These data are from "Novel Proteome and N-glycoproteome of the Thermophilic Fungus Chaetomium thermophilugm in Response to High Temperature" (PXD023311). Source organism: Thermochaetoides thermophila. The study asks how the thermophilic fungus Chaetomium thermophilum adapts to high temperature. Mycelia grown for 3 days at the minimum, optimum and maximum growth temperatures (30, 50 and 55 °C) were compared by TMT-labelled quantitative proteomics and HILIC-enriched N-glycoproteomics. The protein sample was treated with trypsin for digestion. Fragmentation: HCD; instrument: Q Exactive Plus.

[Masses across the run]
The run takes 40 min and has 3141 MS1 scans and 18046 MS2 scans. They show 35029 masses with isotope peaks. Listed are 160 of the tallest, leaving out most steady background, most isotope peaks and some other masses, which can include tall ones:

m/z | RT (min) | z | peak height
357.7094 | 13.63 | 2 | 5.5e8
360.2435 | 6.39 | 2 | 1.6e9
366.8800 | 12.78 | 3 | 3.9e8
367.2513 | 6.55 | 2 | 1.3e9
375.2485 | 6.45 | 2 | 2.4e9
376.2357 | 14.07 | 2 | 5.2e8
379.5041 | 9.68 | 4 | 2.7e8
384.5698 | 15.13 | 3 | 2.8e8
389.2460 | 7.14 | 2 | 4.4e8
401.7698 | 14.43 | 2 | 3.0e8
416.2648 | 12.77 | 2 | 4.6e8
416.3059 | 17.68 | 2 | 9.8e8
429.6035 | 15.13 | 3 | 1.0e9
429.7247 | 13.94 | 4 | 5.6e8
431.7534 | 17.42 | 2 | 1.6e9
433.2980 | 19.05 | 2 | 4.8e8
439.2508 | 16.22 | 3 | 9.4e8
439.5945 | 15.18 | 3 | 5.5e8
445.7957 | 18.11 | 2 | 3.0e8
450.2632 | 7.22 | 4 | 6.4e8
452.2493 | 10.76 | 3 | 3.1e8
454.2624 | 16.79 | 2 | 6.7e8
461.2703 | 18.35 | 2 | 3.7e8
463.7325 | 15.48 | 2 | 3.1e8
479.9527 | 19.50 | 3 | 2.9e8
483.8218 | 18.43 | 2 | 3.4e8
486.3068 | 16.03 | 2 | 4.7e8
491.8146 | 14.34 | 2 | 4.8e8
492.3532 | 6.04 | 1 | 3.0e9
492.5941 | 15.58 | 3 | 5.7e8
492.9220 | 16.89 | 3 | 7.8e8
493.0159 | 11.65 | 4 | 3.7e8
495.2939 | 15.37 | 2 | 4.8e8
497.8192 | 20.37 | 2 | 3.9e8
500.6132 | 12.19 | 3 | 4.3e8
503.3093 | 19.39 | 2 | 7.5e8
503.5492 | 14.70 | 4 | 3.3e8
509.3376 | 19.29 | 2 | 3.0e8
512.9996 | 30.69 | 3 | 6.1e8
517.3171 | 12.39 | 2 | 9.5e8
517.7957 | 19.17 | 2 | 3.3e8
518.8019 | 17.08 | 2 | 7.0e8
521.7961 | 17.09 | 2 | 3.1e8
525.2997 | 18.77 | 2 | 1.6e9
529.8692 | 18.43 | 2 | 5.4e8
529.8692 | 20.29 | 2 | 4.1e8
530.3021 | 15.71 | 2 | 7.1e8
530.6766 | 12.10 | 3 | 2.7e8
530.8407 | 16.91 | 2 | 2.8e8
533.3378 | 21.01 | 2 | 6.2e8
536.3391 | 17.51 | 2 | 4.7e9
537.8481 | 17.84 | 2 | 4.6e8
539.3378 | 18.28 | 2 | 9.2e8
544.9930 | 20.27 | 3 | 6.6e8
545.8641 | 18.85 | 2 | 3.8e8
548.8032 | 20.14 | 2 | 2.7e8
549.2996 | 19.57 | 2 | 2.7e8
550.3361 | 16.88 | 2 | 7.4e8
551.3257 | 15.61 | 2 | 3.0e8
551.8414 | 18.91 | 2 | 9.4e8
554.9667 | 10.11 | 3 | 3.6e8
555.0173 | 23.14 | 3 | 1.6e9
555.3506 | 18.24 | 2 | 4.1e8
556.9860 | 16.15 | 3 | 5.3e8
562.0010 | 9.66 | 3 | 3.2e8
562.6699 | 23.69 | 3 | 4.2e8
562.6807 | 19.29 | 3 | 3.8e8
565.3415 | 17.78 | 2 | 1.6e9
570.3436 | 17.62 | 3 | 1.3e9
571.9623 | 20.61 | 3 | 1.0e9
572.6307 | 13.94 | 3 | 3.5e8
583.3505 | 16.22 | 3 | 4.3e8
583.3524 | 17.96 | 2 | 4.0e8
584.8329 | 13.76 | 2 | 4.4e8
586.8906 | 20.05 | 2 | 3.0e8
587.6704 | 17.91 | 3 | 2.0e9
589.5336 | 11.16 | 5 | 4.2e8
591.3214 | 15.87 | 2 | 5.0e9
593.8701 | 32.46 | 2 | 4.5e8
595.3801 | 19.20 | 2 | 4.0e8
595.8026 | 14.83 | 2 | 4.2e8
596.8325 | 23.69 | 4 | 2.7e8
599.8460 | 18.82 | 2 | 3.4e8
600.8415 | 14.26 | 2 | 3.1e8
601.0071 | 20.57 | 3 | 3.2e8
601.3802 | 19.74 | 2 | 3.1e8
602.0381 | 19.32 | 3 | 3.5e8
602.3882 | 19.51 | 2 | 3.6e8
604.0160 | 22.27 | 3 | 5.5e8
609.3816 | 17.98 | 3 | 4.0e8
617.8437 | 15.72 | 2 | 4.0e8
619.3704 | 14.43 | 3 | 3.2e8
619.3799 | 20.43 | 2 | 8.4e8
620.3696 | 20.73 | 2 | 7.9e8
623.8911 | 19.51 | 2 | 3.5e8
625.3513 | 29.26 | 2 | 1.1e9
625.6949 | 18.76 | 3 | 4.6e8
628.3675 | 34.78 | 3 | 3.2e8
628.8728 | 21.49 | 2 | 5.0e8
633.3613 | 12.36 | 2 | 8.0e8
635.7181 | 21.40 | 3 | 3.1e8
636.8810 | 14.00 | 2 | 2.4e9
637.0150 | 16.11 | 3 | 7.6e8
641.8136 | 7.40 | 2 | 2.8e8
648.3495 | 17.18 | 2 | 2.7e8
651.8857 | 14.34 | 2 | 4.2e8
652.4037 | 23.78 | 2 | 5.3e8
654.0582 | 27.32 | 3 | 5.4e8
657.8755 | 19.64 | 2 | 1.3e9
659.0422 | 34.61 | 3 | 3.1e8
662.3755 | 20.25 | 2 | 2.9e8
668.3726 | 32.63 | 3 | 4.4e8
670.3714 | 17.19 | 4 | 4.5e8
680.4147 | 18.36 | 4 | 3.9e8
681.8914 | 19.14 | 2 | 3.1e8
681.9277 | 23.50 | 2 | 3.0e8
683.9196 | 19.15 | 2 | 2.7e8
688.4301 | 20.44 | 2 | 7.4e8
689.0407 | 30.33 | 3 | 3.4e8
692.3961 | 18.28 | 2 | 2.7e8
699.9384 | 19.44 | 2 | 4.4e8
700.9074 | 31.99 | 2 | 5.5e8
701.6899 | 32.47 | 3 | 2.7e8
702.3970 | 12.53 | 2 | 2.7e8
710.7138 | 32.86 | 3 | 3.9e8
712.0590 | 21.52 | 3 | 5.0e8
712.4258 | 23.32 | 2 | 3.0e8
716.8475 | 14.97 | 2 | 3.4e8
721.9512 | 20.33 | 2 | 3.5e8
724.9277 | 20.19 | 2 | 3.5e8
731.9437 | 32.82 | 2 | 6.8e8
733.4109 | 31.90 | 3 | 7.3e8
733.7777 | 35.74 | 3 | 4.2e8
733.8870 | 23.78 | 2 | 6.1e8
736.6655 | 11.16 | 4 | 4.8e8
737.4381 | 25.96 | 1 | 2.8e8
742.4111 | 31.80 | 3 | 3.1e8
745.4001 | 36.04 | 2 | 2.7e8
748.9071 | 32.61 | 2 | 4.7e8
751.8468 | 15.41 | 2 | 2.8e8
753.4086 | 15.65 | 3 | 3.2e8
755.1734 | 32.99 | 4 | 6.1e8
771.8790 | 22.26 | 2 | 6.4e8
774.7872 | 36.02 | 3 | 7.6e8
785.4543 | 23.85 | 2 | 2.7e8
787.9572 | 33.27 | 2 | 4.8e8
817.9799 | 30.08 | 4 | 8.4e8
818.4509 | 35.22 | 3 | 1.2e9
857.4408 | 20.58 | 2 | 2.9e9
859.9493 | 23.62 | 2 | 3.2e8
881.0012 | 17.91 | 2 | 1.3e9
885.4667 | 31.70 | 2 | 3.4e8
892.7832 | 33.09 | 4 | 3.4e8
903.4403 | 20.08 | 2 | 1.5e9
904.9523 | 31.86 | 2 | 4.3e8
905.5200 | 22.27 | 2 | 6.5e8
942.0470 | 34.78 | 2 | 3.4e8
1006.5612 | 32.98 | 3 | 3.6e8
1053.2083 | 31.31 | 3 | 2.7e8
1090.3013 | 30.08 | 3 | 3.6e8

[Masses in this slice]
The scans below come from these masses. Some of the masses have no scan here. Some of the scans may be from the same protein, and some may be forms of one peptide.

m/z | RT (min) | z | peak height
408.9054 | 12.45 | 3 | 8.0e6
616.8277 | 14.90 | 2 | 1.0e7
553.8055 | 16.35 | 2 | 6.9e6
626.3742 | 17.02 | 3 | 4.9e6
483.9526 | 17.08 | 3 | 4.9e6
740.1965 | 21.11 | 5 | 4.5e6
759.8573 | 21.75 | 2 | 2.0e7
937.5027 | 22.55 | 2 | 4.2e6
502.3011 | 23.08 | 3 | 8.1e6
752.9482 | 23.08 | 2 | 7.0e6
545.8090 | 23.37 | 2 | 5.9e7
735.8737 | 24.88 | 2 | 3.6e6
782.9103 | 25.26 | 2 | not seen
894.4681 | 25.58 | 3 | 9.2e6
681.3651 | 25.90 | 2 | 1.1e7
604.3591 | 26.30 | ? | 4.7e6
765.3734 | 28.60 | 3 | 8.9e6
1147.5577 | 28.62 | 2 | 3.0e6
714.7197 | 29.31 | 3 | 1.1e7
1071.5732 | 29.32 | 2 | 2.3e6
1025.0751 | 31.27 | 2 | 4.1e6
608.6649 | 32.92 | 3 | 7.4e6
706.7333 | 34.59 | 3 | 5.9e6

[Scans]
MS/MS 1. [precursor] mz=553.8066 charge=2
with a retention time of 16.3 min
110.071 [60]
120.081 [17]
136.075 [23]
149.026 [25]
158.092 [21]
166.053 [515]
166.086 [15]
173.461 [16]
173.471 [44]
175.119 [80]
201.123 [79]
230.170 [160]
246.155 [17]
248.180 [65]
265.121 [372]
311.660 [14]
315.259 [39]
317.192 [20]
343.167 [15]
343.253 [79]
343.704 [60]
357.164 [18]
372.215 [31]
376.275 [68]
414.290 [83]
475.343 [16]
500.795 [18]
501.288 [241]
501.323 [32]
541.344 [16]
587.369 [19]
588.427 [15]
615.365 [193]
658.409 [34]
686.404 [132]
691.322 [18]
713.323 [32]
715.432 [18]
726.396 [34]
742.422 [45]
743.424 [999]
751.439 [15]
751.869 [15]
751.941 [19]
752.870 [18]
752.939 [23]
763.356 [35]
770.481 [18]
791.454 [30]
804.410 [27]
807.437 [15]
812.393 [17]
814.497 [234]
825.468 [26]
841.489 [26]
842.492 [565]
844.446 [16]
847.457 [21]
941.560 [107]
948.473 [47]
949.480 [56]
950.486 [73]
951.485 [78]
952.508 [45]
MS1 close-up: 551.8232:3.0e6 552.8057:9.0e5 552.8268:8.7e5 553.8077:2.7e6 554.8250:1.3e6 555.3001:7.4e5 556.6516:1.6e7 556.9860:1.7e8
Fragment assignments: y1 (166.053), y2 (265.121), b1 (343.253), b2 (414.290), b3 (501.323), b4 (615.365), b5 (686.404), b6 (743.424), b7 (842.492), b8 (941.560), y2-CH4SO (201.123), b6-NH3 (726.396), b7-NH3 (825.468), a1 (315.259), a4 (587.369), a5 (658.409), a6 (715.432), a7 (814.497), intact tag (230.170)
Putative peptide: (tmt)-IASNAGVVM(ox), high, 99%
From: 60S ribosomal protein l23-like protein (CTHT_0074440, G0SI44, Chaetomium thermophilum)

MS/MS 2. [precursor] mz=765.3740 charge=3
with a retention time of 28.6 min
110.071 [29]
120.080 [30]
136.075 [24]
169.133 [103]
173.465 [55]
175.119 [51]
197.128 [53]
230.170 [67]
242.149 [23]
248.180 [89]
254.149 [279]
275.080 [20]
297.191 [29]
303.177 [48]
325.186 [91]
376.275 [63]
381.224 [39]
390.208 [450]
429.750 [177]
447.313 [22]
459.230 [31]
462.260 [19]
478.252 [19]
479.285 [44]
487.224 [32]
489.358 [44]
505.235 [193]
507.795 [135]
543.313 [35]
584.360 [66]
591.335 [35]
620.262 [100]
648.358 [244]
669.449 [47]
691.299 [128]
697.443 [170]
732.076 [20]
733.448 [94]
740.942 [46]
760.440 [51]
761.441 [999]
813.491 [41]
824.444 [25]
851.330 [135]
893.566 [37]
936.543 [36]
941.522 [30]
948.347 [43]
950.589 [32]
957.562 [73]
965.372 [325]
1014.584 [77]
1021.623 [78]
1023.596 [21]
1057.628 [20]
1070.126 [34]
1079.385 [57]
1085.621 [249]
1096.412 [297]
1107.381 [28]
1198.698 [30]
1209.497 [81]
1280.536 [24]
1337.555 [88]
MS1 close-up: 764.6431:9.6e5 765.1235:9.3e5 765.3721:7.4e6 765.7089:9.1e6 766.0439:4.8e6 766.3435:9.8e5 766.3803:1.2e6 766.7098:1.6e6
Fragment assignments: y1 (175.119), y3 (303.177), y4 (390.208), y5 (505.235), y6 (620.262), y7 (691.299), y8 (851.330), y9 (965.372), y10 (1096.412), y11 (1209.497), y12 (1280.536), y13 (1337.555), b2 (478.252), b3 (591.335), b4 (648.358), b5 (761.441), b7 (957.562), b8 (1014.584), b9 (1085.621), b10 (1198.698), y5-H2O (487.224), y9-NH3 (948.347), y10-NH3 (1079.385), b4-CH4SO (584.360), b5-CH4SO (697.443), b7-CH4SO (893.566), b8-CH4SO (950.589), b9-CH4SO (1021.623), a5 (733.448), a9 (1057.628), internal PV-CO (169.133), internal PV (197.128), internal GAI (242.149), internal PVG (254.149), internal NC(cam) (275.080), internal PVGA (325.186), intact tag (230.170)
Putative peptide: (tmt)-M(ox)TLGLPVGAIMNC(cam)ADN(deam)SGAR, high, 99%
From: 60S ribosomal protein l23-like protein (CTHT_0074440, G0SI44, Chaetomium thermophilum)

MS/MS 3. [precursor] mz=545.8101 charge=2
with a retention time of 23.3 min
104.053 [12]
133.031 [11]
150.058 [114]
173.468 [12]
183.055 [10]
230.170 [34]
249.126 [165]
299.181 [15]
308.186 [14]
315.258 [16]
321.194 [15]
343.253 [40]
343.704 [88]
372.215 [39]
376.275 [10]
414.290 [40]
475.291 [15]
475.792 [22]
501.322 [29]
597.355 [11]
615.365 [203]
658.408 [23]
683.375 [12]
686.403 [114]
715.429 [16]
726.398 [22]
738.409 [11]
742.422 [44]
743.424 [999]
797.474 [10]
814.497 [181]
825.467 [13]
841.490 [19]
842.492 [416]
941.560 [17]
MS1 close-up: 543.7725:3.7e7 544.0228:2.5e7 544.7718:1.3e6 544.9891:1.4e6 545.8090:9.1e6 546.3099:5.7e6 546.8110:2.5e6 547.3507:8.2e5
Relative to scan 1, the neutral mass is about 15.99 Da lighter. Recurring here: that scan's b1, b2, b3, b4, b5, b6, b7 and b8. Moved by the same mass: that scan's y1 to 150.058, y2 to 249.126.
Fragment assignments: y1 (150.058), y2 (249.126), b1 (343.253), b2 (414.290), b3 (501.322), b4 (615.365), b5 (686.403), b6 (743.424), b7 (842.492), b8 (941.560), b4-H2O (597.355), b6-NH3 (726.398), b7-NH3 (825.467), a1 (315.258), a5 (658.408), a6 (715.429), a7 (814.497), imm. M (104.053), intact tag (230.170)
Putative peptide: (tmt)-IASNAGVVM, high, 99%
From: 60S ribosomal protein l23-like protein (CTHT_0074440, G0SI44, Chaetomium thermophilum)

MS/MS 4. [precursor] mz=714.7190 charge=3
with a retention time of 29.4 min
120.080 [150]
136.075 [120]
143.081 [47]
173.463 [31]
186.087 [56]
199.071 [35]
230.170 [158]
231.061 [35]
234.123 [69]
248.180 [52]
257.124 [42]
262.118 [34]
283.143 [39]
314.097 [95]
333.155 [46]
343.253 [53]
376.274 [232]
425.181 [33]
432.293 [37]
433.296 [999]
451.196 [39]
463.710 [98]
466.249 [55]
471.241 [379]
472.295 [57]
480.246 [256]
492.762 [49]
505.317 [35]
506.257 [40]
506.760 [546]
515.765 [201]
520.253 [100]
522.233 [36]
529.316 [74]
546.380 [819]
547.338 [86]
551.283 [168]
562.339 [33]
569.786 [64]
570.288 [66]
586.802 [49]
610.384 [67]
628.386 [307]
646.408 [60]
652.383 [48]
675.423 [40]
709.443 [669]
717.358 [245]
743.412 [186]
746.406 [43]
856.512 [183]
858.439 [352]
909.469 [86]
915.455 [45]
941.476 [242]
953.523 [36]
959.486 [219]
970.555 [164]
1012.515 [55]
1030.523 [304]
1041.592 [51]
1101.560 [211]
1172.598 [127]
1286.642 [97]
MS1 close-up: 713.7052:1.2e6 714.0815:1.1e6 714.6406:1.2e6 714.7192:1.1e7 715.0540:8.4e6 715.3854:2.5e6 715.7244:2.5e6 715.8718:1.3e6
Fragment assignments: y1 (376.274), y2 (433.296), y3 (546.380), y4 (709.443), y5 (856.512), y6 (970.555), y7 (1041.592), b1 (343.253), b2 (472.295), b3 (529.316), b4 (628.386), b5 (743.412), b6 (858.439), b7 (959.486), b8 (1030.523), b9 (1101.560), b10 (1172.598), b11 (1286.642), y6-NH3 (953.523), b7-H2O (941.476), b8-H2O (1012.515), internal AA (143.081), internal AN (186.087), internal DD (231.061), internal NF-CO (234.123), internal AAN (257.124), internal NF (262.118), internal ANF (333.155), internal NFY (425.181), imm. F (120.080), imm. Y (136.075), intact tag (230.170)
Putative peptide: (tmt)-IEGVDDTAAANFYLGK(tmt), high, 99%
From: 60S ribosomal protein l33-like protein (CTHT_0057640, G0SCL3, Chaetomium thermophilum)

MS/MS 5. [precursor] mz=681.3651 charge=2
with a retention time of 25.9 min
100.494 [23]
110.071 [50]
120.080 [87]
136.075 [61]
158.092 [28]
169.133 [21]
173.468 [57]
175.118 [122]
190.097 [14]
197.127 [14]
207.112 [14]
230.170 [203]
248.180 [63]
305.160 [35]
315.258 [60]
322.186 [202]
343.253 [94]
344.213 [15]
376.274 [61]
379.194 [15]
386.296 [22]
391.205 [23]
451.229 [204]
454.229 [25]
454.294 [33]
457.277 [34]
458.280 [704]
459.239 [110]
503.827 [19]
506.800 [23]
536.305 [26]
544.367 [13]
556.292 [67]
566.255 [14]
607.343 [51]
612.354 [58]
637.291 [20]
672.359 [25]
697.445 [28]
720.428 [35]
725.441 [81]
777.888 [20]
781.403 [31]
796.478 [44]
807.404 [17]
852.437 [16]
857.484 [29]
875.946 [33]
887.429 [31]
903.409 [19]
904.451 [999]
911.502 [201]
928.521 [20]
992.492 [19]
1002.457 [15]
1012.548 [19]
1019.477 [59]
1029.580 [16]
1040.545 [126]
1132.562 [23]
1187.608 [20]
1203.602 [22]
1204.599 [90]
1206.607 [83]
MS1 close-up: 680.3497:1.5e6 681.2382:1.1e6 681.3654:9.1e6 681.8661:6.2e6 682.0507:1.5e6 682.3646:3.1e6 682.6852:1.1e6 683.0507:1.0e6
Fragment assignments: y1 (175.118), y2 (322.186), y3 (451.229), y4 (566.255), y5 (637.291), y7 (807.404), y8 (904.451), y9 (1019.477), b1 (343.253), b2 (458.280), b4 (612.354), b5 (725.441), b6 (796.478), b7 (911.502), b8 (1040.545), b9 (1187.608), y1-NH3 (158.092), y2-NH3 (305.160), y8-NH3 (887.429), y9-NH3 (1002.457), a1 (315.258), a5 (697.445), a8 (1012.548), parent-H2O(2+) (672.359), internal PGLAD (454.229), imm. F (120.080), intact tag (230.170)
Putative peptide: (tmt)-LDPGLADEFR, high, 99%
From: DUF1750-domain-containing protein (CTHT_0060280, G0SEZ9, Chaetomium thermophilum)

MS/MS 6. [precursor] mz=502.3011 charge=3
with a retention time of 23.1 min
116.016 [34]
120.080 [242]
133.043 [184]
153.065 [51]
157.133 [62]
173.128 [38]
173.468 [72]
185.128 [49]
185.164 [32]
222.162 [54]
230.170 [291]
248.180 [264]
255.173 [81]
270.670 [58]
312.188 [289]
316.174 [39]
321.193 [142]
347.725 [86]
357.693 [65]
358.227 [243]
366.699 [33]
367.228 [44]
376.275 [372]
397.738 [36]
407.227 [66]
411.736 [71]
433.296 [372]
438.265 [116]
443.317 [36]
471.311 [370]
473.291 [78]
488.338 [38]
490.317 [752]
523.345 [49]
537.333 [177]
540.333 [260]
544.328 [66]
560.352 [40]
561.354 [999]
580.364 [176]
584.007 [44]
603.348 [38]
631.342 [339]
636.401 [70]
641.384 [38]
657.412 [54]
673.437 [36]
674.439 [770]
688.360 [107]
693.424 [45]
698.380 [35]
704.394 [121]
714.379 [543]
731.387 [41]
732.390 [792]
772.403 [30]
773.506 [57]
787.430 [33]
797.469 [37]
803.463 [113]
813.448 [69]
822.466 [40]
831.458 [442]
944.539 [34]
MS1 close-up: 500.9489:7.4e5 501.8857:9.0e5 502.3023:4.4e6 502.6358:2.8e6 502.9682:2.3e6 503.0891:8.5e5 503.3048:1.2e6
Fragment assignments: y1 (376.275), y2 (490.317), y3 (561.354), y4 (674.439), y5 (773.506), b2 (358.227), b3 (471.311), b4 (631.342), b5 (732.390), b6 (831.458), b7 (944.539), y2-NH3 (473.291), y3-NH3 (544.328), y4-NH3 (657.412), b5-H2O (714.379), b6-H2O (813.448), a3 (443.317), a4 (603.348), a5 (704.394), a6 (803.463), internal AI-CO (157.133), internal AI (185.128), imm. C(cam) (133.043), intact tag (230.170)
Putative peptide: (tmt)-GAIC(cam)TVLANK(tmt), high, 99%
From: MMS19 nucleotide excision repair protein (CTHT_0009200, G0S092, Chaetomium thermophilum)

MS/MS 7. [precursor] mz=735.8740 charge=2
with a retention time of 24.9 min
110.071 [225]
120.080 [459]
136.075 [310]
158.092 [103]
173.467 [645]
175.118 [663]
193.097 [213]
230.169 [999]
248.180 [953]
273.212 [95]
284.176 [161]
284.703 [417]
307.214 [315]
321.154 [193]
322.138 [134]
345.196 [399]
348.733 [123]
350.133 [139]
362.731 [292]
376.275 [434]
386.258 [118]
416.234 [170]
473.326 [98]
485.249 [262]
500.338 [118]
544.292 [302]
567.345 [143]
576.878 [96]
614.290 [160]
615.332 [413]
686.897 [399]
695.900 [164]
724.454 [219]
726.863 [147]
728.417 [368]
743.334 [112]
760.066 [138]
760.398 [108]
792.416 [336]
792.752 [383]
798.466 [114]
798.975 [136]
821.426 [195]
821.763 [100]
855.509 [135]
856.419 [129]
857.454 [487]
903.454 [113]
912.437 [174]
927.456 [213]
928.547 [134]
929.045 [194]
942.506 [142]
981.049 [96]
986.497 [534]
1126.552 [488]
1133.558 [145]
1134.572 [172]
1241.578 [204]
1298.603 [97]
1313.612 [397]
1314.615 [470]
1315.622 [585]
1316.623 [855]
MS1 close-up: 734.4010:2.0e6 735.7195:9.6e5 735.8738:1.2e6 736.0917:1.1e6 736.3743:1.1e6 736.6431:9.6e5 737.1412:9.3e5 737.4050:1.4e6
Fragment assignments: y1 (175.118), y3 (485.249), y4 (614.290), y5 (743.334), y6 (856.419), y7 (927.456), y9 (1126.552), b1 (345.196), b2 (416.234), b3 (544.292), b4 (615.332), b5 (728.417), b6 (857.454), b7 (986.497), b8 (1133.558), y1-NH3 (158.092), y2-NH3 (321.154), parent-H2O(2+) (726.863), imm. F (120.080), imm. Y (136.075), intact tag (230.169)
Putative peptide: (tmt)-DAQALEEFYR, high, 99%
From: Vacuolar membrane-associated protein IML1 (CTHT_0033540, G0S5T4, Chaetomium thermophilum)

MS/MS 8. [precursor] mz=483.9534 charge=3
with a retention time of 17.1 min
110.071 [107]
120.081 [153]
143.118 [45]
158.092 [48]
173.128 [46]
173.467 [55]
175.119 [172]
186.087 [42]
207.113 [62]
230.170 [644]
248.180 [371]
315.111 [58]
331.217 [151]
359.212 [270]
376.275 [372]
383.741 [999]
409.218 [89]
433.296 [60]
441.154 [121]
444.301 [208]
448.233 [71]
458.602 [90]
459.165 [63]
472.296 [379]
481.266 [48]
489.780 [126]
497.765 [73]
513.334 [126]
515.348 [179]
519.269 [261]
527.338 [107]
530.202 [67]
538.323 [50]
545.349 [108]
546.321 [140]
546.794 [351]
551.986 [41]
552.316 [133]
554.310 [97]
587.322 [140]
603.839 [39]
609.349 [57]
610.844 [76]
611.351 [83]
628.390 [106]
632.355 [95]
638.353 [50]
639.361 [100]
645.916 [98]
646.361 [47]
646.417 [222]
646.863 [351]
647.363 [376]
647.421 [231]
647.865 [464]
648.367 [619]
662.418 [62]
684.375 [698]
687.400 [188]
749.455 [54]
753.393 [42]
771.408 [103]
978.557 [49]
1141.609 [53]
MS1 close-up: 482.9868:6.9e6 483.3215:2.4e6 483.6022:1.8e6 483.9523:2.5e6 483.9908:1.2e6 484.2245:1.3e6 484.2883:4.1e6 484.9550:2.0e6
Fragment assignments: y1 (376.275), y4(2+) (383.741), y6 (978.557), y6(2+) (489.780), y7(2+) (546.321), b1 (359.212), b2 (472.296), b4 (684.375), b5 (771.408), y2-NH3 (515.348), y3-NH3 (662.418), y4-NH3 (749.455), y6-NH3(2+) (481.266), b5-H2O (753.393), a1 (331.217), a2 (444.301), imm. F (120.081), intact tag (230.170)
Putative peptide: (tmt)-EIPDSFRK(tmt), medium, 80%; or none of these, very low, 20%
From: DUF8032 domain-containing protein (CTHT_0013980, G0S1L0, Chaetomium thermophilum), if the peptide is right

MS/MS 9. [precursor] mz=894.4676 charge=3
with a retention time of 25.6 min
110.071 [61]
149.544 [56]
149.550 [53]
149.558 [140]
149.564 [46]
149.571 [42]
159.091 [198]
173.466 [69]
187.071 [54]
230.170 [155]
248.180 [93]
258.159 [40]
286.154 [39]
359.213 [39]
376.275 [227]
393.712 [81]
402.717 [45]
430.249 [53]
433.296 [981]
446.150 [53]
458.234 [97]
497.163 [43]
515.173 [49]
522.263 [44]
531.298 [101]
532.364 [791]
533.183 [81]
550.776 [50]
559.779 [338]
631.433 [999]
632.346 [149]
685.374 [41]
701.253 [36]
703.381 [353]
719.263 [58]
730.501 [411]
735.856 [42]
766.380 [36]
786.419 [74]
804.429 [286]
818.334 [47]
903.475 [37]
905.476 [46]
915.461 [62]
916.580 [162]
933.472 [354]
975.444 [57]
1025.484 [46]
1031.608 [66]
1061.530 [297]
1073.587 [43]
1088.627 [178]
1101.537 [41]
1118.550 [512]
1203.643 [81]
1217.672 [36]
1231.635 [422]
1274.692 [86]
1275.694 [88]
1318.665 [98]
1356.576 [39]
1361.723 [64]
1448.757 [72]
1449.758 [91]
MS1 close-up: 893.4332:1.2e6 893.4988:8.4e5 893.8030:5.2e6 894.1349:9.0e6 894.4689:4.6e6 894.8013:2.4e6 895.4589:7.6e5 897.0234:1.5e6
Fragment assignments: y1 (376.275), y2 (433.296), y3 (532.364), y4 (631.433), y5 (730.501), y6 (916.580), y7 (1031.608), y8 (1088.627), y9 (1217.672), y10 (1274.692), y11 (1361.723), y12 (1448.757), b1 (359.213), b2 (430.249), b3 (531.298), b4 (632.346), b5 (703.381), b6 (804.429), b7 (933.472), b8 (1061.530), b9 (1118.550), b10 (1231.635), b11 (1318.665), b5-H2O (685.374), b6-H2O (786.419), b7-H2O (915.461), a7 (905.476), a10 (1203.643), internal GE (187.071), internal WV-CO (258.159), internal WV (286.154), imm. W (159.091), intact tag (230.170), y10 isotope (1275.694), y12 isotope (1449.758)
Putative peptide: (tmt)-EATTATEQGISSGEGDWVVVGK(tmt) as its M+2 isotope, high, 99%
From: DUF1750-domain-containing protein (CTHT_0060280, G0SEZ9, Chaetomium thermophilum)

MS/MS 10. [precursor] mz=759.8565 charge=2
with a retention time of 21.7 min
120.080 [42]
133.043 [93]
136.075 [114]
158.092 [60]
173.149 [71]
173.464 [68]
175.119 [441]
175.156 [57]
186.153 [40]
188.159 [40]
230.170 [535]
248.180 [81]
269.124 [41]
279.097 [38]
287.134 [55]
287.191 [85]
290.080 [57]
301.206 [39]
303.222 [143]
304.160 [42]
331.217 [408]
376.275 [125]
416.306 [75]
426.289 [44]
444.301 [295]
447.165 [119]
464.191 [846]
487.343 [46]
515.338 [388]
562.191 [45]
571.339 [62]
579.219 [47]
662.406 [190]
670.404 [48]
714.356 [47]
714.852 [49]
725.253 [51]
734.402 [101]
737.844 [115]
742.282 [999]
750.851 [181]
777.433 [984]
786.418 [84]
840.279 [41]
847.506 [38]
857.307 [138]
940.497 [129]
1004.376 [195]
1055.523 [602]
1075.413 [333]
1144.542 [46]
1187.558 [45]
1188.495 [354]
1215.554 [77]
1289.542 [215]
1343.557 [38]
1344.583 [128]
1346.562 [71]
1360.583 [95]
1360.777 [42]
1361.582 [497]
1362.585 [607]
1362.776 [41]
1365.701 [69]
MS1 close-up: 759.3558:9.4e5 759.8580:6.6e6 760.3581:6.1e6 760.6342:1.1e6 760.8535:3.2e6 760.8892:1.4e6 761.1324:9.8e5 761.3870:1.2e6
Fragment assignments: y1 (175.119), y2 (304.160), y3 (464.191), y4 (579.219), y5 (742.282), y6 (857.307), y7 (1004.376), y8 (1075.413), y9 (1188.495), b1 (331.217), b2 (444.301), b3 (515.338), b4 (662.406), b5 (777.433), b6 (940.497), b7 (1055.523), b8 (1215.554), y1-NH3 (158.092), y2-NH3 (287.134), y3-NH3 (447.165), y4-NH3 (562.191), y5-NH3 (725.253), y6-NH3 (840.279), b2-H2O (426.289), a1 (303.222), a2 (416.306), a3 (487.343), a8 (1187.558), parent-H2O(2+) (750.851), internal DY (279.097), internal C(cam)E (290.080), imm. F (120.080), imm. C(cam) (133.043), imm. Y (136.075), intact tag (230.170)
Putative peptide: (tmt)-TLAFDYDC(cam)ER, high, 99%
From: adenosine deaminase (CTHT_0041000, G0SA49, Chaetomium thermophilum)

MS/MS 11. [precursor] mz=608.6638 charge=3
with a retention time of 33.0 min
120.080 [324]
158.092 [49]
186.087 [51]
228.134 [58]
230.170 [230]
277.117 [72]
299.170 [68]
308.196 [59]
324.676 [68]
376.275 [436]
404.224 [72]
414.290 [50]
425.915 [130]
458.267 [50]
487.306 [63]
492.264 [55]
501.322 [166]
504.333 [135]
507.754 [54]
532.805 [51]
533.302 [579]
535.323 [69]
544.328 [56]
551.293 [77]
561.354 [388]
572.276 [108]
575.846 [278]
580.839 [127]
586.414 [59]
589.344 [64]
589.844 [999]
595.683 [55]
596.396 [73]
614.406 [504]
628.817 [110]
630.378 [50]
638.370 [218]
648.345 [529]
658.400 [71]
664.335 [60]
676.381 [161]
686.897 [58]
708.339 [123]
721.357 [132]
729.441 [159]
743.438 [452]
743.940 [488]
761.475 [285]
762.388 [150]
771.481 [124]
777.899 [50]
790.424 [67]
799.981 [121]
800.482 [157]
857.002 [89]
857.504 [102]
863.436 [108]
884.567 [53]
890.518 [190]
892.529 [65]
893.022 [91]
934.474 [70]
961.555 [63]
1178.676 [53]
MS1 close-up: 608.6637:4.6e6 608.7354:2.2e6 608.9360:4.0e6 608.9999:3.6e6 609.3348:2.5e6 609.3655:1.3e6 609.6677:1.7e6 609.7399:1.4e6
Fragment assignments: y4 (404.224), y5 (551.293), y6 (648.345), y6(2+) (324.676), y7 (762.388), y8 (863.436), y9 (934.474), b2 (414.290), b3 (501.322), b4 (614.406), b5 (761.475), b6 (890.518), b7 (961.555), y1-NH3 (158.092), b4-H2O (596.396), a4 (586.414), imm. F (120.080), intact tag (230.170)
Putative peptide: (tmt)-AISLFEATNPFTGAR, high, 99%
From: Selenoprotein O (CTHT_0006020, G0RYA7, Chaetomium thermophilum)

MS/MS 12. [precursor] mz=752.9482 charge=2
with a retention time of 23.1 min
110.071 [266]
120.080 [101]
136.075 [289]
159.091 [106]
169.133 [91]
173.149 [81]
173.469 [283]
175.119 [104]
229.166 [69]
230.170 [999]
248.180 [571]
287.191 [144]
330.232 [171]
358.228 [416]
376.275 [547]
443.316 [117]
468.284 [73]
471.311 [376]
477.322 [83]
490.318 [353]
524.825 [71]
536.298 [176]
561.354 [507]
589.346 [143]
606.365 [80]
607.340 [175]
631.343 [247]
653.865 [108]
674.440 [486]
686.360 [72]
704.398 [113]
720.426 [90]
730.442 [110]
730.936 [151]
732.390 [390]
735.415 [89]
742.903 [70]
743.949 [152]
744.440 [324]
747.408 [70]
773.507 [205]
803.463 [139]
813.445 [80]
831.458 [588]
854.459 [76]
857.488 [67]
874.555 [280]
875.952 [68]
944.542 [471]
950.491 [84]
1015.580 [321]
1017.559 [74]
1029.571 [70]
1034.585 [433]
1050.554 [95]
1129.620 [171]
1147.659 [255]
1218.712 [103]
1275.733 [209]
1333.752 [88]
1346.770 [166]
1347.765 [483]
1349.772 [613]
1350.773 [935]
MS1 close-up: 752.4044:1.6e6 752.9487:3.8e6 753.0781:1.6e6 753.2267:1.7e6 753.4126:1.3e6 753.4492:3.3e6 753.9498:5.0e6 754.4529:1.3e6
Same neutral mass as scan 6, in a different charge state and at about the same time. Recurring here: scan 6's b5, b6, b7, y1, y2, y3, y4 and y5.
Fragment assignments: y1 (376.275), y2 (490.318), y3 (561.354), y4 (674.440), y5 (773.507), y6 (874.555), y7 (1034.585), y8 (1147.659), y9 (1218.712), b1 (287.191), b2 (358.228), b3 (471.311), b4 (631.343), b5 (732.390), b6 (831.458), b7 (944.542), b8 (1015.580), b9 (1129.620), y7-NH3 (1017.559), b6-H2O (813.445), a2 (330.232), a3 (443.316), a5 (704.398), a6 (803.463), parent-H2O(2+) (743.949), parent-NH3(2+) (744.440), intact tag (230.170)
Putative peptide: (tmt)-GAIC(cam)TVLANK(tmt), high, 99%
From: MMS19 nucleotide excision repair protein (CTHT_0009200, G0S092, Chaetomium thermophilum)

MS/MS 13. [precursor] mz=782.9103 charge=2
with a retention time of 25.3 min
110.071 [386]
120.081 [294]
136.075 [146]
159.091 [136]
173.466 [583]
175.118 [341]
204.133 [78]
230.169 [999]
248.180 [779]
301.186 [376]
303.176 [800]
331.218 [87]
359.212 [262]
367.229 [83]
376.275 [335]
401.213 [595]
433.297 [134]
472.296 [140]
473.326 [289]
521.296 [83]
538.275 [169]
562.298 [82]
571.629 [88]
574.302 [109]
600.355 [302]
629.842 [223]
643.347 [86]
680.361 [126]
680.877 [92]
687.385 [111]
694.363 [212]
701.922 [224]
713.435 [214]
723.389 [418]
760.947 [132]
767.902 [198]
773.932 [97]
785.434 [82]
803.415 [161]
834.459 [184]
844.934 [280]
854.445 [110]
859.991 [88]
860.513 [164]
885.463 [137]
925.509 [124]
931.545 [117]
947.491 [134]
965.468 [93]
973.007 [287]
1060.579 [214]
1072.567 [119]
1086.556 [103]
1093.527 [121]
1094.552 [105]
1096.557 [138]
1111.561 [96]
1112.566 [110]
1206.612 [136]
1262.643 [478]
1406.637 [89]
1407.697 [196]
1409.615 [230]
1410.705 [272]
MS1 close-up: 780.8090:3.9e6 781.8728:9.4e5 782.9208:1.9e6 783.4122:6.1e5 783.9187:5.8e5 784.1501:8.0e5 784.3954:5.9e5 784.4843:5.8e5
Fragment assignments: y1 (175.118), y2 (303.176), y8 (965.468), y9 (1093.527), y10 (1206.612), b1 (359.212), b2 (472.296), b3 (600.355), b4 (713.435), b5 (860.513), b6 (931.545), b7 (1060.579), b9 (1262.643), a1 (331.218), imm. F (120.081), intact tag (230.169)
Putative peptide: (tmt)-ELQLFAESDQR, high, 99%
From: Uncharacterized protein (CTHT_0018540, G0S2U7, Chaetomium thermophilum)

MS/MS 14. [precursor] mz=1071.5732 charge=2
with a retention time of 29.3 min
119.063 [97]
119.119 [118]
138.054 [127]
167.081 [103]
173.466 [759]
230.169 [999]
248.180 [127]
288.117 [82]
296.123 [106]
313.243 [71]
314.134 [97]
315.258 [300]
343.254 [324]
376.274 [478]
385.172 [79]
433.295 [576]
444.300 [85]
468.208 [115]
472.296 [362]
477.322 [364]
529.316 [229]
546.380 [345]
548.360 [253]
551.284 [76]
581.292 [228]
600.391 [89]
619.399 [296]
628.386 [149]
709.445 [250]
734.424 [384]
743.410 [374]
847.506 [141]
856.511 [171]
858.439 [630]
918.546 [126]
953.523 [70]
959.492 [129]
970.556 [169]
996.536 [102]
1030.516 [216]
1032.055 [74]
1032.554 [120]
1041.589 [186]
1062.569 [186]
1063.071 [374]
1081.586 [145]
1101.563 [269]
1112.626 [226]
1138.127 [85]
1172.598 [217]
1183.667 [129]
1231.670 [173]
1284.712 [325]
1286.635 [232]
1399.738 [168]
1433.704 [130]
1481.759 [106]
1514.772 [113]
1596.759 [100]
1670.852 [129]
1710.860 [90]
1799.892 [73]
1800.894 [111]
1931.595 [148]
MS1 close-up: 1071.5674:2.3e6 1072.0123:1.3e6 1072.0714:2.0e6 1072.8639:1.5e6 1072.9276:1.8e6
The same neutral mass as scan 4, in a different charge state and at about the same time. Shared peaks include that scan's b11, y1, y2, y3, y4, y5, y6 and y7.
Fragment assignments: y1 (376.274), y2 (433.295), y3 (546.380), y4 (709.445), y5 (856.511), y6 (970.556), y7 (1041.589), y8 (1112.626), y9 (1183.667), y10 (1284.712), y11 (1399.738), y12 (1514.772), y14 (1670.852), y15 (1799.892), b1 (343.254), b2 (472.296), b3 (529.316), b4 (628.386), b5 (743.410), b6 (858.439), b7 (959.492), b8 (1030.516), b9 (1101.563), b10 (1172.598), b11 (1286.635), b12 (1433.704), b13 (1596.759), y6-NH3 (953.523), a1 (315.258), a2 (444.300), a4 (600.391), parent-H2O(2+) (1062.569), parent-NH3(2+) (1063.071), internal DTA (288.117), intact tag (230.169), y15 isotope (1800.894)
Putative peptide: (tmt)-IEGVDDTAAANFYLGK(tmt), high, 99%
From: 60S ribosomal protein l33-like protein (CTHT_0057640, G0SCL3, Chaetomium thermophilum)

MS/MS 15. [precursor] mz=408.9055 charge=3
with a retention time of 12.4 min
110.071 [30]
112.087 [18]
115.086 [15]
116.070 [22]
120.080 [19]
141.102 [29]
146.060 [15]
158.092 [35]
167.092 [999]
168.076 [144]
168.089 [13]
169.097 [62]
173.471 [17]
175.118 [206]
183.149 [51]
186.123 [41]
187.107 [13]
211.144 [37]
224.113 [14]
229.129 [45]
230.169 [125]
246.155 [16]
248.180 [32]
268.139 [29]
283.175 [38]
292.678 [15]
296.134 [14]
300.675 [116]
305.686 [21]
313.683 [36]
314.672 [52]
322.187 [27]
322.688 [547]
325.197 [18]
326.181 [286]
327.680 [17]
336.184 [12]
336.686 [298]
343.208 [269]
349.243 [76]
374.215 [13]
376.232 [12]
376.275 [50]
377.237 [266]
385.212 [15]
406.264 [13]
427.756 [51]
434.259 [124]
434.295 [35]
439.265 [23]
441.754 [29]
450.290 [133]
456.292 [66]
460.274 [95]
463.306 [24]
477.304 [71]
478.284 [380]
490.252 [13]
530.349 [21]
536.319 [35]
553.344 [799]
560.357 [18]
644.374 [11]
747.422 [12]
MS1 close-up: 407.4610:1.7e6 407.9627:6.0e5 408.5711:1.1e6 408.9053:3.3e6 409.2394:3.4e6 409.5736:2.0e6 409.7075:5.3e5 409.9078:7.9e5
Fragment assignments: y1 (175.118), y2 (246.155), y3 (343.208), y4 (456.292), y5 (553.344), y6 (747.422), y6(2+) (374.215), b1 (377.237), b2 (478.284), b3(2+) (336.686), b4(2+) (385.212), b5(2+) (441.754), y1-NH3 (158.092), y2-NH3 (229.129), y3-H2O (325.197), y3-NH3 (326.181), y4-NH3 (439.265), y5-NH3 (536.319), b2-H2O (460.274), b3-H2O(2+) (327.680), a1 (349.243), a2 (450.290), a3 (644.374), internal PA-CO (141.102), internal PA (169.097), internal PL-CO (183.149), internal PL (211.144), internal TH(cam)-CO (268.139), internal TH(cam) (296.134), imm. H (110.071), imm. R-NH3 (112.087), imm. F (120.080), intact tag (230.169)
Putative peptide: (tmt)-FTH(cam)PLPAR, fairly high, 90%
From: 60S ribosomal protein l33-like protein (CTHT_0057640, G0SCL3, Chaetomium thermophilum)

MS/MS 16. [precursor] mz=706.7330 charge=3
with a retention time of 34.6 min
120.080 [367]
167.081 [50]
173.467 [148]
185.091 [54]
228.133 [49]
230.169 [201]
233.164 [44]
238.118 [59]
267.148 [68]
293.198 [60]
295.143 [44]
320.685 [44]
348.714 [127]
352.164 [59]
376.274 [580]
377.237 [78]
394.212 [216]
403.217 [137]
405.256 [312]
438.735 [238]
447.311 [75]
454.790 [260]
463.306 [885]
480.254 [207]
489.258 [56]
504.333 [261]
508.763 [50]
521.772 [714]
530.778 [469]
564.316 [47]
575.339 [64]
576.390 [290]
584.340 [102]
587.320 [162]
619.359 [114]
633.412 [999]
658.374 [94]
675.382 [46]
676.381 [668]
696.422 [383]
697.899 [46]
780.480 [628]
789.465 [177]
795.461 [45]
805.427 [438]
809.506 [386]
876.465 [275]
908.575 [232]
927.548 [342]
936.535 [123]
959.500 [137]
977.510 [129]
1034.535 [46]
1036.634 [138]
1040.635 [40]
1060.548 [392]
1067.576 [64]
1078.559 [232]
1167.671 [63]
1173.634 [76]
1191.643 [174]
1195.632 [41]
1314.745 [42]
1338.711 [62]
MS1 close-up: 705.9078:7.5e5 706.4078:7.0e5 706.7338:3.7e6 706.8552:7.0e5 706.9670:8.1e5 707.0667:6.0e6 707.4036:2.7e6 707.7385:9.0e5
Fragment assignments: y1 (376.274), y2 (463.306), y3 (576.390), y4 (633.412), y5 (780.480), y6 (927.548), y7 (1040.635), b1 (377.237), b3 (575.339), b4 (676.381), b5 (805.427), b6 (876.465), b7 (977.510), b8 (1078.559), b9 (1191.643), b10 (1338.711), b4-H2O (658.374), b7-H2O (959.500), b8-H2O (1060.548), b9-H2O (1173.634), internal FF-CO (267.148), internal FF (295.143), internal FFG (352.164), imm. F (120.080), intact tag (230.169)
Putative peptide: (tmt)-FPTTEATTLFFGISK(tmt), high, 99%
From: Coatomer subunit gamma (CTHT_0012100, G0S125, Chaetomium thermophilum)

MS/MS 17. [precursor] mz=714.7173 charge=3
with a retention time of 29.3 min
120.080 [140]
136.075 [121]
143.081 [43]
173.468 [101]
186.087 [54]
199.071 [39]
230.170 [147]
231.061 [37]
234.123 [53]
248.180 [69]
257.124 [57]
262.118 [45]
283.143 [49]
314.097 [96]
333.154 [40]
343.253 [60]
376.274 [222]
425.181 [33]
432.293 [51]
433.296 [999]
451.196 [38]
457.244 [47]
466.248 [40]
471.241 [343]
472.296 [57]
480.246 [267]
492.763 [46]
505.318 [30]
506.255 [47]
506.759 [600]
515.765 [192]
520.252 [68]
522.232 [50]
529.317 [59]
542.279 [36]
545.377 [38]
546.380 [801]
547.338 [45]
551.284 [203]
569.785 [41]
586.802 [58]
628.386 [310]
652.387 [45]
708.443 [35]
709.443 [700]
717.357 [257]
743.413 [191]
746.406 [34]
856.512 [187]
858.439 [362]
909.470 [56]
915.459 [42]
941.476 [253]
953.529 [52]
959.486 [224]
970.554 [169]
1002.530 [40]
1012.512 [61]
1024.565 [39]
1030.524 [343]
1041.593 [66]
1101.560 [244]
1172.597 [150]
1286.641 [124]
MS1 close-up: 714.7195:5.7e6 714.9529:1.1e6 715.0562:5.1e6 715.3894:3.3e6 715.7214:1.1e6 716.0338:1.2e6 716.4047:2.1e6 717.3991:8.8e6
The same neutral mass as scan 14, in a different charge state and at about the same time. Recurring here: scan 14's b11, y1, y2, y3, y4, y5, y6 and y7.
Fragment assignments: y1 (376.274), y2 (433.296), y3 (546.380), y4 (709.443), y5 (856.512), y6 (970.554), y7 (1041.593), b1 (343.253), b2 (472.296), b3 (529.317), b4 (628.386), b5 (743.413), b6 (858.439), b7 (959.486), b8 (1030.524), b9 (1101.560), b10 (1172.597), b11 (1286.641), y6-NH3 (953.529), y7-NH3 (1024.565), b7-H2O (941.476), b8-H2O (1012.512), a8 (1002.530), internal AA (143.081), internal AN (186.087), internal DD (231.061), internal NF-CO (234.123), internal AAN (257.124), internal NF (262.118), internal ANF (333.154), internal NFY (425.181), imm. F (120.080), imm. Y (136.075), intact tag (230.170)
Putative peptide: (tmt)-IEGVDDTAAANFYLGK(tmt), high, 99%
From: 60S ribosomal protein l33-like protein (CTHT_0057640, G0SCL3, Chaetomium thermophilum)

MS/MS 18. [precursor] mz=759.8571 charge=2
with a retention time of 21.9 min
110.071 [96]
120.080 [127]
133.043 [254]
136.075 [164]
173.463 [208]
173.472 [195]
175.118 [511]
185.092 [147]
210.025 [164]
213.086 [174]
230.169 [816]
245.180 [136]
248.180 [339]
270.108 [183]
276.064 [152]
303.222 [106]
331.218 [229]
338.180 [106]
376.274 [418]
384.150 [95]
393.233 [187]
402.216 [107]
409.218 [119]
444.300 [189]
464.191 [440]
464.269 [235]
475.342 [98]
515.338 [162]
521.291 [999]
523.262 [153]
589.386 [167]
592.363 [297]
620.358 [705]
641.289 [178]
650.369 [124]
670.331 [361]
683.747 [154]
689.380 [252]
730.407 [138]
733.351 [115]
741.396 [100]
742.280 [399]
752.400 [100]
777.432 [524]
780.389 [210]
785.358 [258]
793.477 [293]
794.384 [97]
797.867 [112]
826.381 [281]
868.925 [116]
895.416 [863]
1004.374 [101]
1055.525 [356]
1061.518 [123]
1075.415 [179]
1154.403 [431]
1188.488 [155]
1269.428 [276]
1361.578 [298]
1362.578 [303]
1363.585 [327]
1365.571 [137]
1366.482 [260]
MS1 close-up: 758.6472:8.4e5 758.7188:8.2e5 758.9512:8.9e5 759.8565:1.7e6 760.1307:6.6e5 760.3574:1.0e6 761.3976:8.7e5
Same precursor as scan 10 and at about the same time. Shared peaks include that scan's b5, b7, y1, y3, y5, y7, y8 and y9.
Fragment assignments: y1 (175.118), y3 (464.191), y5 (742.280), y7 (1004.374), y8 (1075.415), y9 (1188.488), b1 (331.218), b2 (444.300), b3 (515.338), b5 (777.432), b7 (1055.525), a1 (303.222), imm. F (120.080), imm. C(cam) (133.043), imm. Y (136.075), intact tag (230.169)
Putative peptide: (tmt)-TLAFDYDC(cam)ER, high, 99%
From: adenosine deaminase (CTHT_0041000, G0SA49, Chaetomium thermophilum)

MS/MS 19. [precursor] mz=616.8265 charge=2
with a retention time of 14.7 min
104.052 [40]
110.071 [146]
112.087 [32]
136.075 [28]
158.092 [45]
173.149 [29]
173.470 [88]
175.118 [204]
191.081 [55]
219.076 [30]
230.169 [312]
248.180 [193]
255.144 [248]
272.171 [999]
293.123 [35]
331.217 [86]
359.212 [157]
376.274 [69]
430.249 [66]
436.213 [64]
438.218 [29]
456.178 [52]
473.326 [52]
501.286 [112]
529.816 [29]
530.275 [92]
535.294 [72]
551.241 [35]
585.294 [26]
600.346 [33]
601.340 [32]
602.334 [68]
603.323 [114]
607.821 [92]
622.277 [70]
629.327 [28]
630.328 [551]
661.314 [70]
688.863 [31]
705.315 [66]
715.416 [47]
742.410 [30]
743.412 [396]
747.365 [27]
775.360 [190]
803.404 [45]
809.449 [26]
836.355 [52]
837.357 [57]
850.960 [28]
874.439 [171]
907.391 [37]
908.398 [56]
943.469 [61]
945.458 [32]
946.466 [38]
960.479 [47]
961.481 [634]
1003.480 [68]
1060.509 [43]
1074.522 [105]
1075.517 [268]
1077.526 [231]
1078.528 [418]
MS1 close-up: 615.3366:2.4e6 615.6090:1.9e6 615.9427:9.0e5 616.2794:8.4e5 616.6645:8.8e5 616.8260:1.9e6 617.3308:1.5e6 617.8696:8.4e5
Fragment assignments: y1 (175.118), y2 (272.171), y4 (603.323), y6 (803.404), y7 (874.439), b1 (359.212), b2 (430.249), b3 (501.286), b4 (630.328), b5 (743.412), b6 (961.481), y1-NH3 (158.092), y2-NH3 (255.144), b6-H2O (943.469), a1 (331.217), a4 (602.334), a5 (715.416), parent-H2O(2+) (607.821), imm. R-NH3 (112.087), intact tag (230.169)
Putative peptide: (tmt)-EAAELW(diox)PR, fairly high, 90%
From: 60S ribosomal protein l23-like protein (CTHT_0074440, G0SI44, Chaetomium thermophilum)

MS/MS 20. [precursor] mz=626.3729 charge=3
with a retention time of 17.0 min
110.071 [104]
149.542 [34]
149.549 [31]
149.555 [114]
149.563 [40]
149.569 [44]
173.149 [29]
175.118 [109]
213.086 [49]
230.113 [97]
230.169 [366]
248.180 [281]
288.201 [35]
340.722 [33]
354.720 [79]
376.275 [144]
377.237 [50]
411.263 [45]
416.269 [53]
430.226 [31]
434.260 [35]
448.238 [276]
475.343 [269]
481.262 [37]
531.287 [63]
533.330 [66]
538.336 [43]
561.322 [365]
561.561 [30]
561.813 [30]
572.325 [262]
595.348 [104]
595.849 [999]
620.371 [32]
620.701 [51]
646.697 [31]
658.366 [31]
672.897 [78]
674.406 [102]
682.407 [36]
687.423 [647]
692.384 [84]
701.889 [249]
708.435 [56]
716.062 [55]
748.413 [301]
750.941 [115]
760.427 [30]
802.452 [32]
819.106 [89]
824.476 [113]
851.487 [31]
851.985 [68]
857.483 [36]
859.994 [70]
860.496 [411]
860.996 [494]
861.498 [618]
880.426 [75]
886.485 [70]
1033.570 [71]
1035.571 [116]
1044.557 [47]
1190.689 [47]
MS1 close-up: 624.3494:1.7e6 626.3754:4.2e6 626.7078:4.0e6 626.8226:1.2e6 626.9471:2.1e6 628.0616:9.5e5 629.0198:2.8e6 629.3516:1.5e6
Fragment assignments: y1 (376.275), y2 (475.343), y4 (687.423), y5 (802.452), y8(2+) (672.897), y10(2+) (750.941), b1 (377.237), b2 (434.260), b3 (533.330), b6(2+) (538.336), b7 (1190.689), b7(2+) (595.849), b9(2+) (701.889), parent-H2O(3+) (620.371), parent-NH3(3+) (620.701), intact tag (230.169)
Putative peptide: (tmt)-FGVGQK(tmt)DPDVK(tmt), high, 99%
From: Coatomer subunit gamma (CTHT_0012100, G0S125, Chaetomium thermophilum)

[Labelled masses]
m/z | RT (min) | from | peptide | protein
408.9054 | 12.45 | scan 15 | (tmt)-FTH(cam)PLPAR | 60S ribosomal protein l33-like protein (G0SCL3)
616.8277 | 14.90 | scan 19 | (tmt)-EAAELW(diox)PR | 60S ribosomal protein l23-like protein (G0SI44)
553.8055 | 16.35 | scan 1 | (tmt)-IASNAGVVM(ox) | 60S ribosomal protein l23-like protein (G0SI44)
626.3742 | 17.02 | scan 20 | (tmt)-FGVGQK(tmt)DPDVK(tmt) | Coatomer subunit gamma (G0S125)
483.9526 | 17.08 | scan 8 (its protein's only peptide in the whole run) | (tmt)-EIPDSFRK(tmt) (uncertain) | DUF8032 domain-containing protein (G0S1L0), if the peptide is right (rests on one peptide)
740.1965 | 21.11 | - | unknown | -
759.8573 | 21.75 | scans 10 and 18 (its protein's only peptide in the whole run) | (tmt)-TLAFDYDC(cam)ER | adenosine deaminase (G0SA49) (rests on one peptide)
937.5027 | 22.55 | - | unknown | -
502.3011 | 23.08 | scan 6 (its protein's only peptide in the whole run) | (tmt)-GAIC(cam)TVLANK(tmt) | MMS19 nucleotide excision repair protein (G0S092) (rests on one peptide)
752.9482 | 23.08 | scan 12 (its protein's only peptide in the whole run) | (tmt)-GAIC(cam)TVLANK(tmt) | MMS19 nucleotide excision repair protein (G0S092) (rests on one peptide)
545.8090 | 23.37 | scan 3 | (tmt)-IASNAGVVM | 60S ribosomal protein l23-like protein (G0SI44)
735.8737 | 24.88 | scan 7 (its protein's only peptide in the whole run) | (tmt)-DAQALEEFYR | Vacuolar membrane-associated protein IML1 (G0S5T4) (rests on one peptide)
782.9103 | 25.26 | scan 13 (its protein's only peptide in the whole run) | (tmt)-ELQLFAESDQR | Uncharacterized protein (G0S2U7) (rests on one peptide)
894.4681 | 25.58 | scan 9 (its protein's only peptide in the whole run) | (tmt)-EATTATEQGISSGEGDWVVVGK(tmt) as its M+2 isotope | DUF1750-domain-containing protein (G0SEZ9) (rests on one peptide)
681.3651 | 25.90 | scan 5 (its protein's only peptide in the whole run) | (tmt)-LDPGLADEFR | DUF1750-domain-containing protein (G0SEZ9) (rests on one peptide)
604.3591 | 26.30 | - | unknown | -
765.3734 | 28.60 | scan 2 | (tmt)-M(ox)TLGLPVGAIMNC(cam)ADN(deam)SGAR | 60S ribosomal protein l23-like protein (G0SI44)
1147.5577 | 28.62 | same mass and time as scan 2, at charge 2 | (tmt)-M(ox)TLGLPVGAIMNC(cam)ADN(deam)SGAR | 60S ribosomal protein l23-like protein (G0SI44)
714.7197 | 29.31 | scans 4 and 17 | (tmt)-IEGVDDTAAANFYLGK(tmt) | 60S ribosomal protein l33-like protein (G0SCL3)
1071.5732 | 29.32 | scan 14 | (tmt)-IEGVDDTAAANFYLGK(tmt) | 60S ribosomal protein l33-like protein (G0SCL3)
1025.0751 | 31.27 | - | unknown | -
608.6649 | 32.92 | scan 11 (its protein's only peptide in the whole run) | (tmt)-AISLFEATNPFTGAR | Selenoprotein O (G0RYA7) (rests on one peptide)
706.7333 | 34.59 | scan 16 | (tmt)-FPTTEATTLFFGISK(tmt) | Coatomer subunit gamma (G0S125)

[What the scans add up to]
- Scans 1, 2, 3 and 19: 3 peptides of 60S ribosomal protein l23-like protein (CTHT_0074440, G0SI44, Chaetomium thermophilum). These scans cover residues 15-34 and 123-139 of its 139 residues.
- Scans 4, 14, 15 and 17: 2 peptides of 60S ribosomal protein l33-like protein (CTHT_0057640, G0SCL3, Chaetomium thermophilum). These scans cover residues 34-49 and 87-94 of its 109 residues.
- Scans 5 and 9: 2 peptides of DUF1750-domain-containing protein (CTHT_0060280, G0SEZ9, Chaetomium thermophilum). These scans cover residues 371-380 and 619-640 of its 765 residues.
- Scans 16 and 20: 2 peptides of Coatomer subunit gamma (CTHT_0012100, G0S125, Chaetomium thermophilum). These scans cover residues 56-70 and 515-525 of its 917 residues.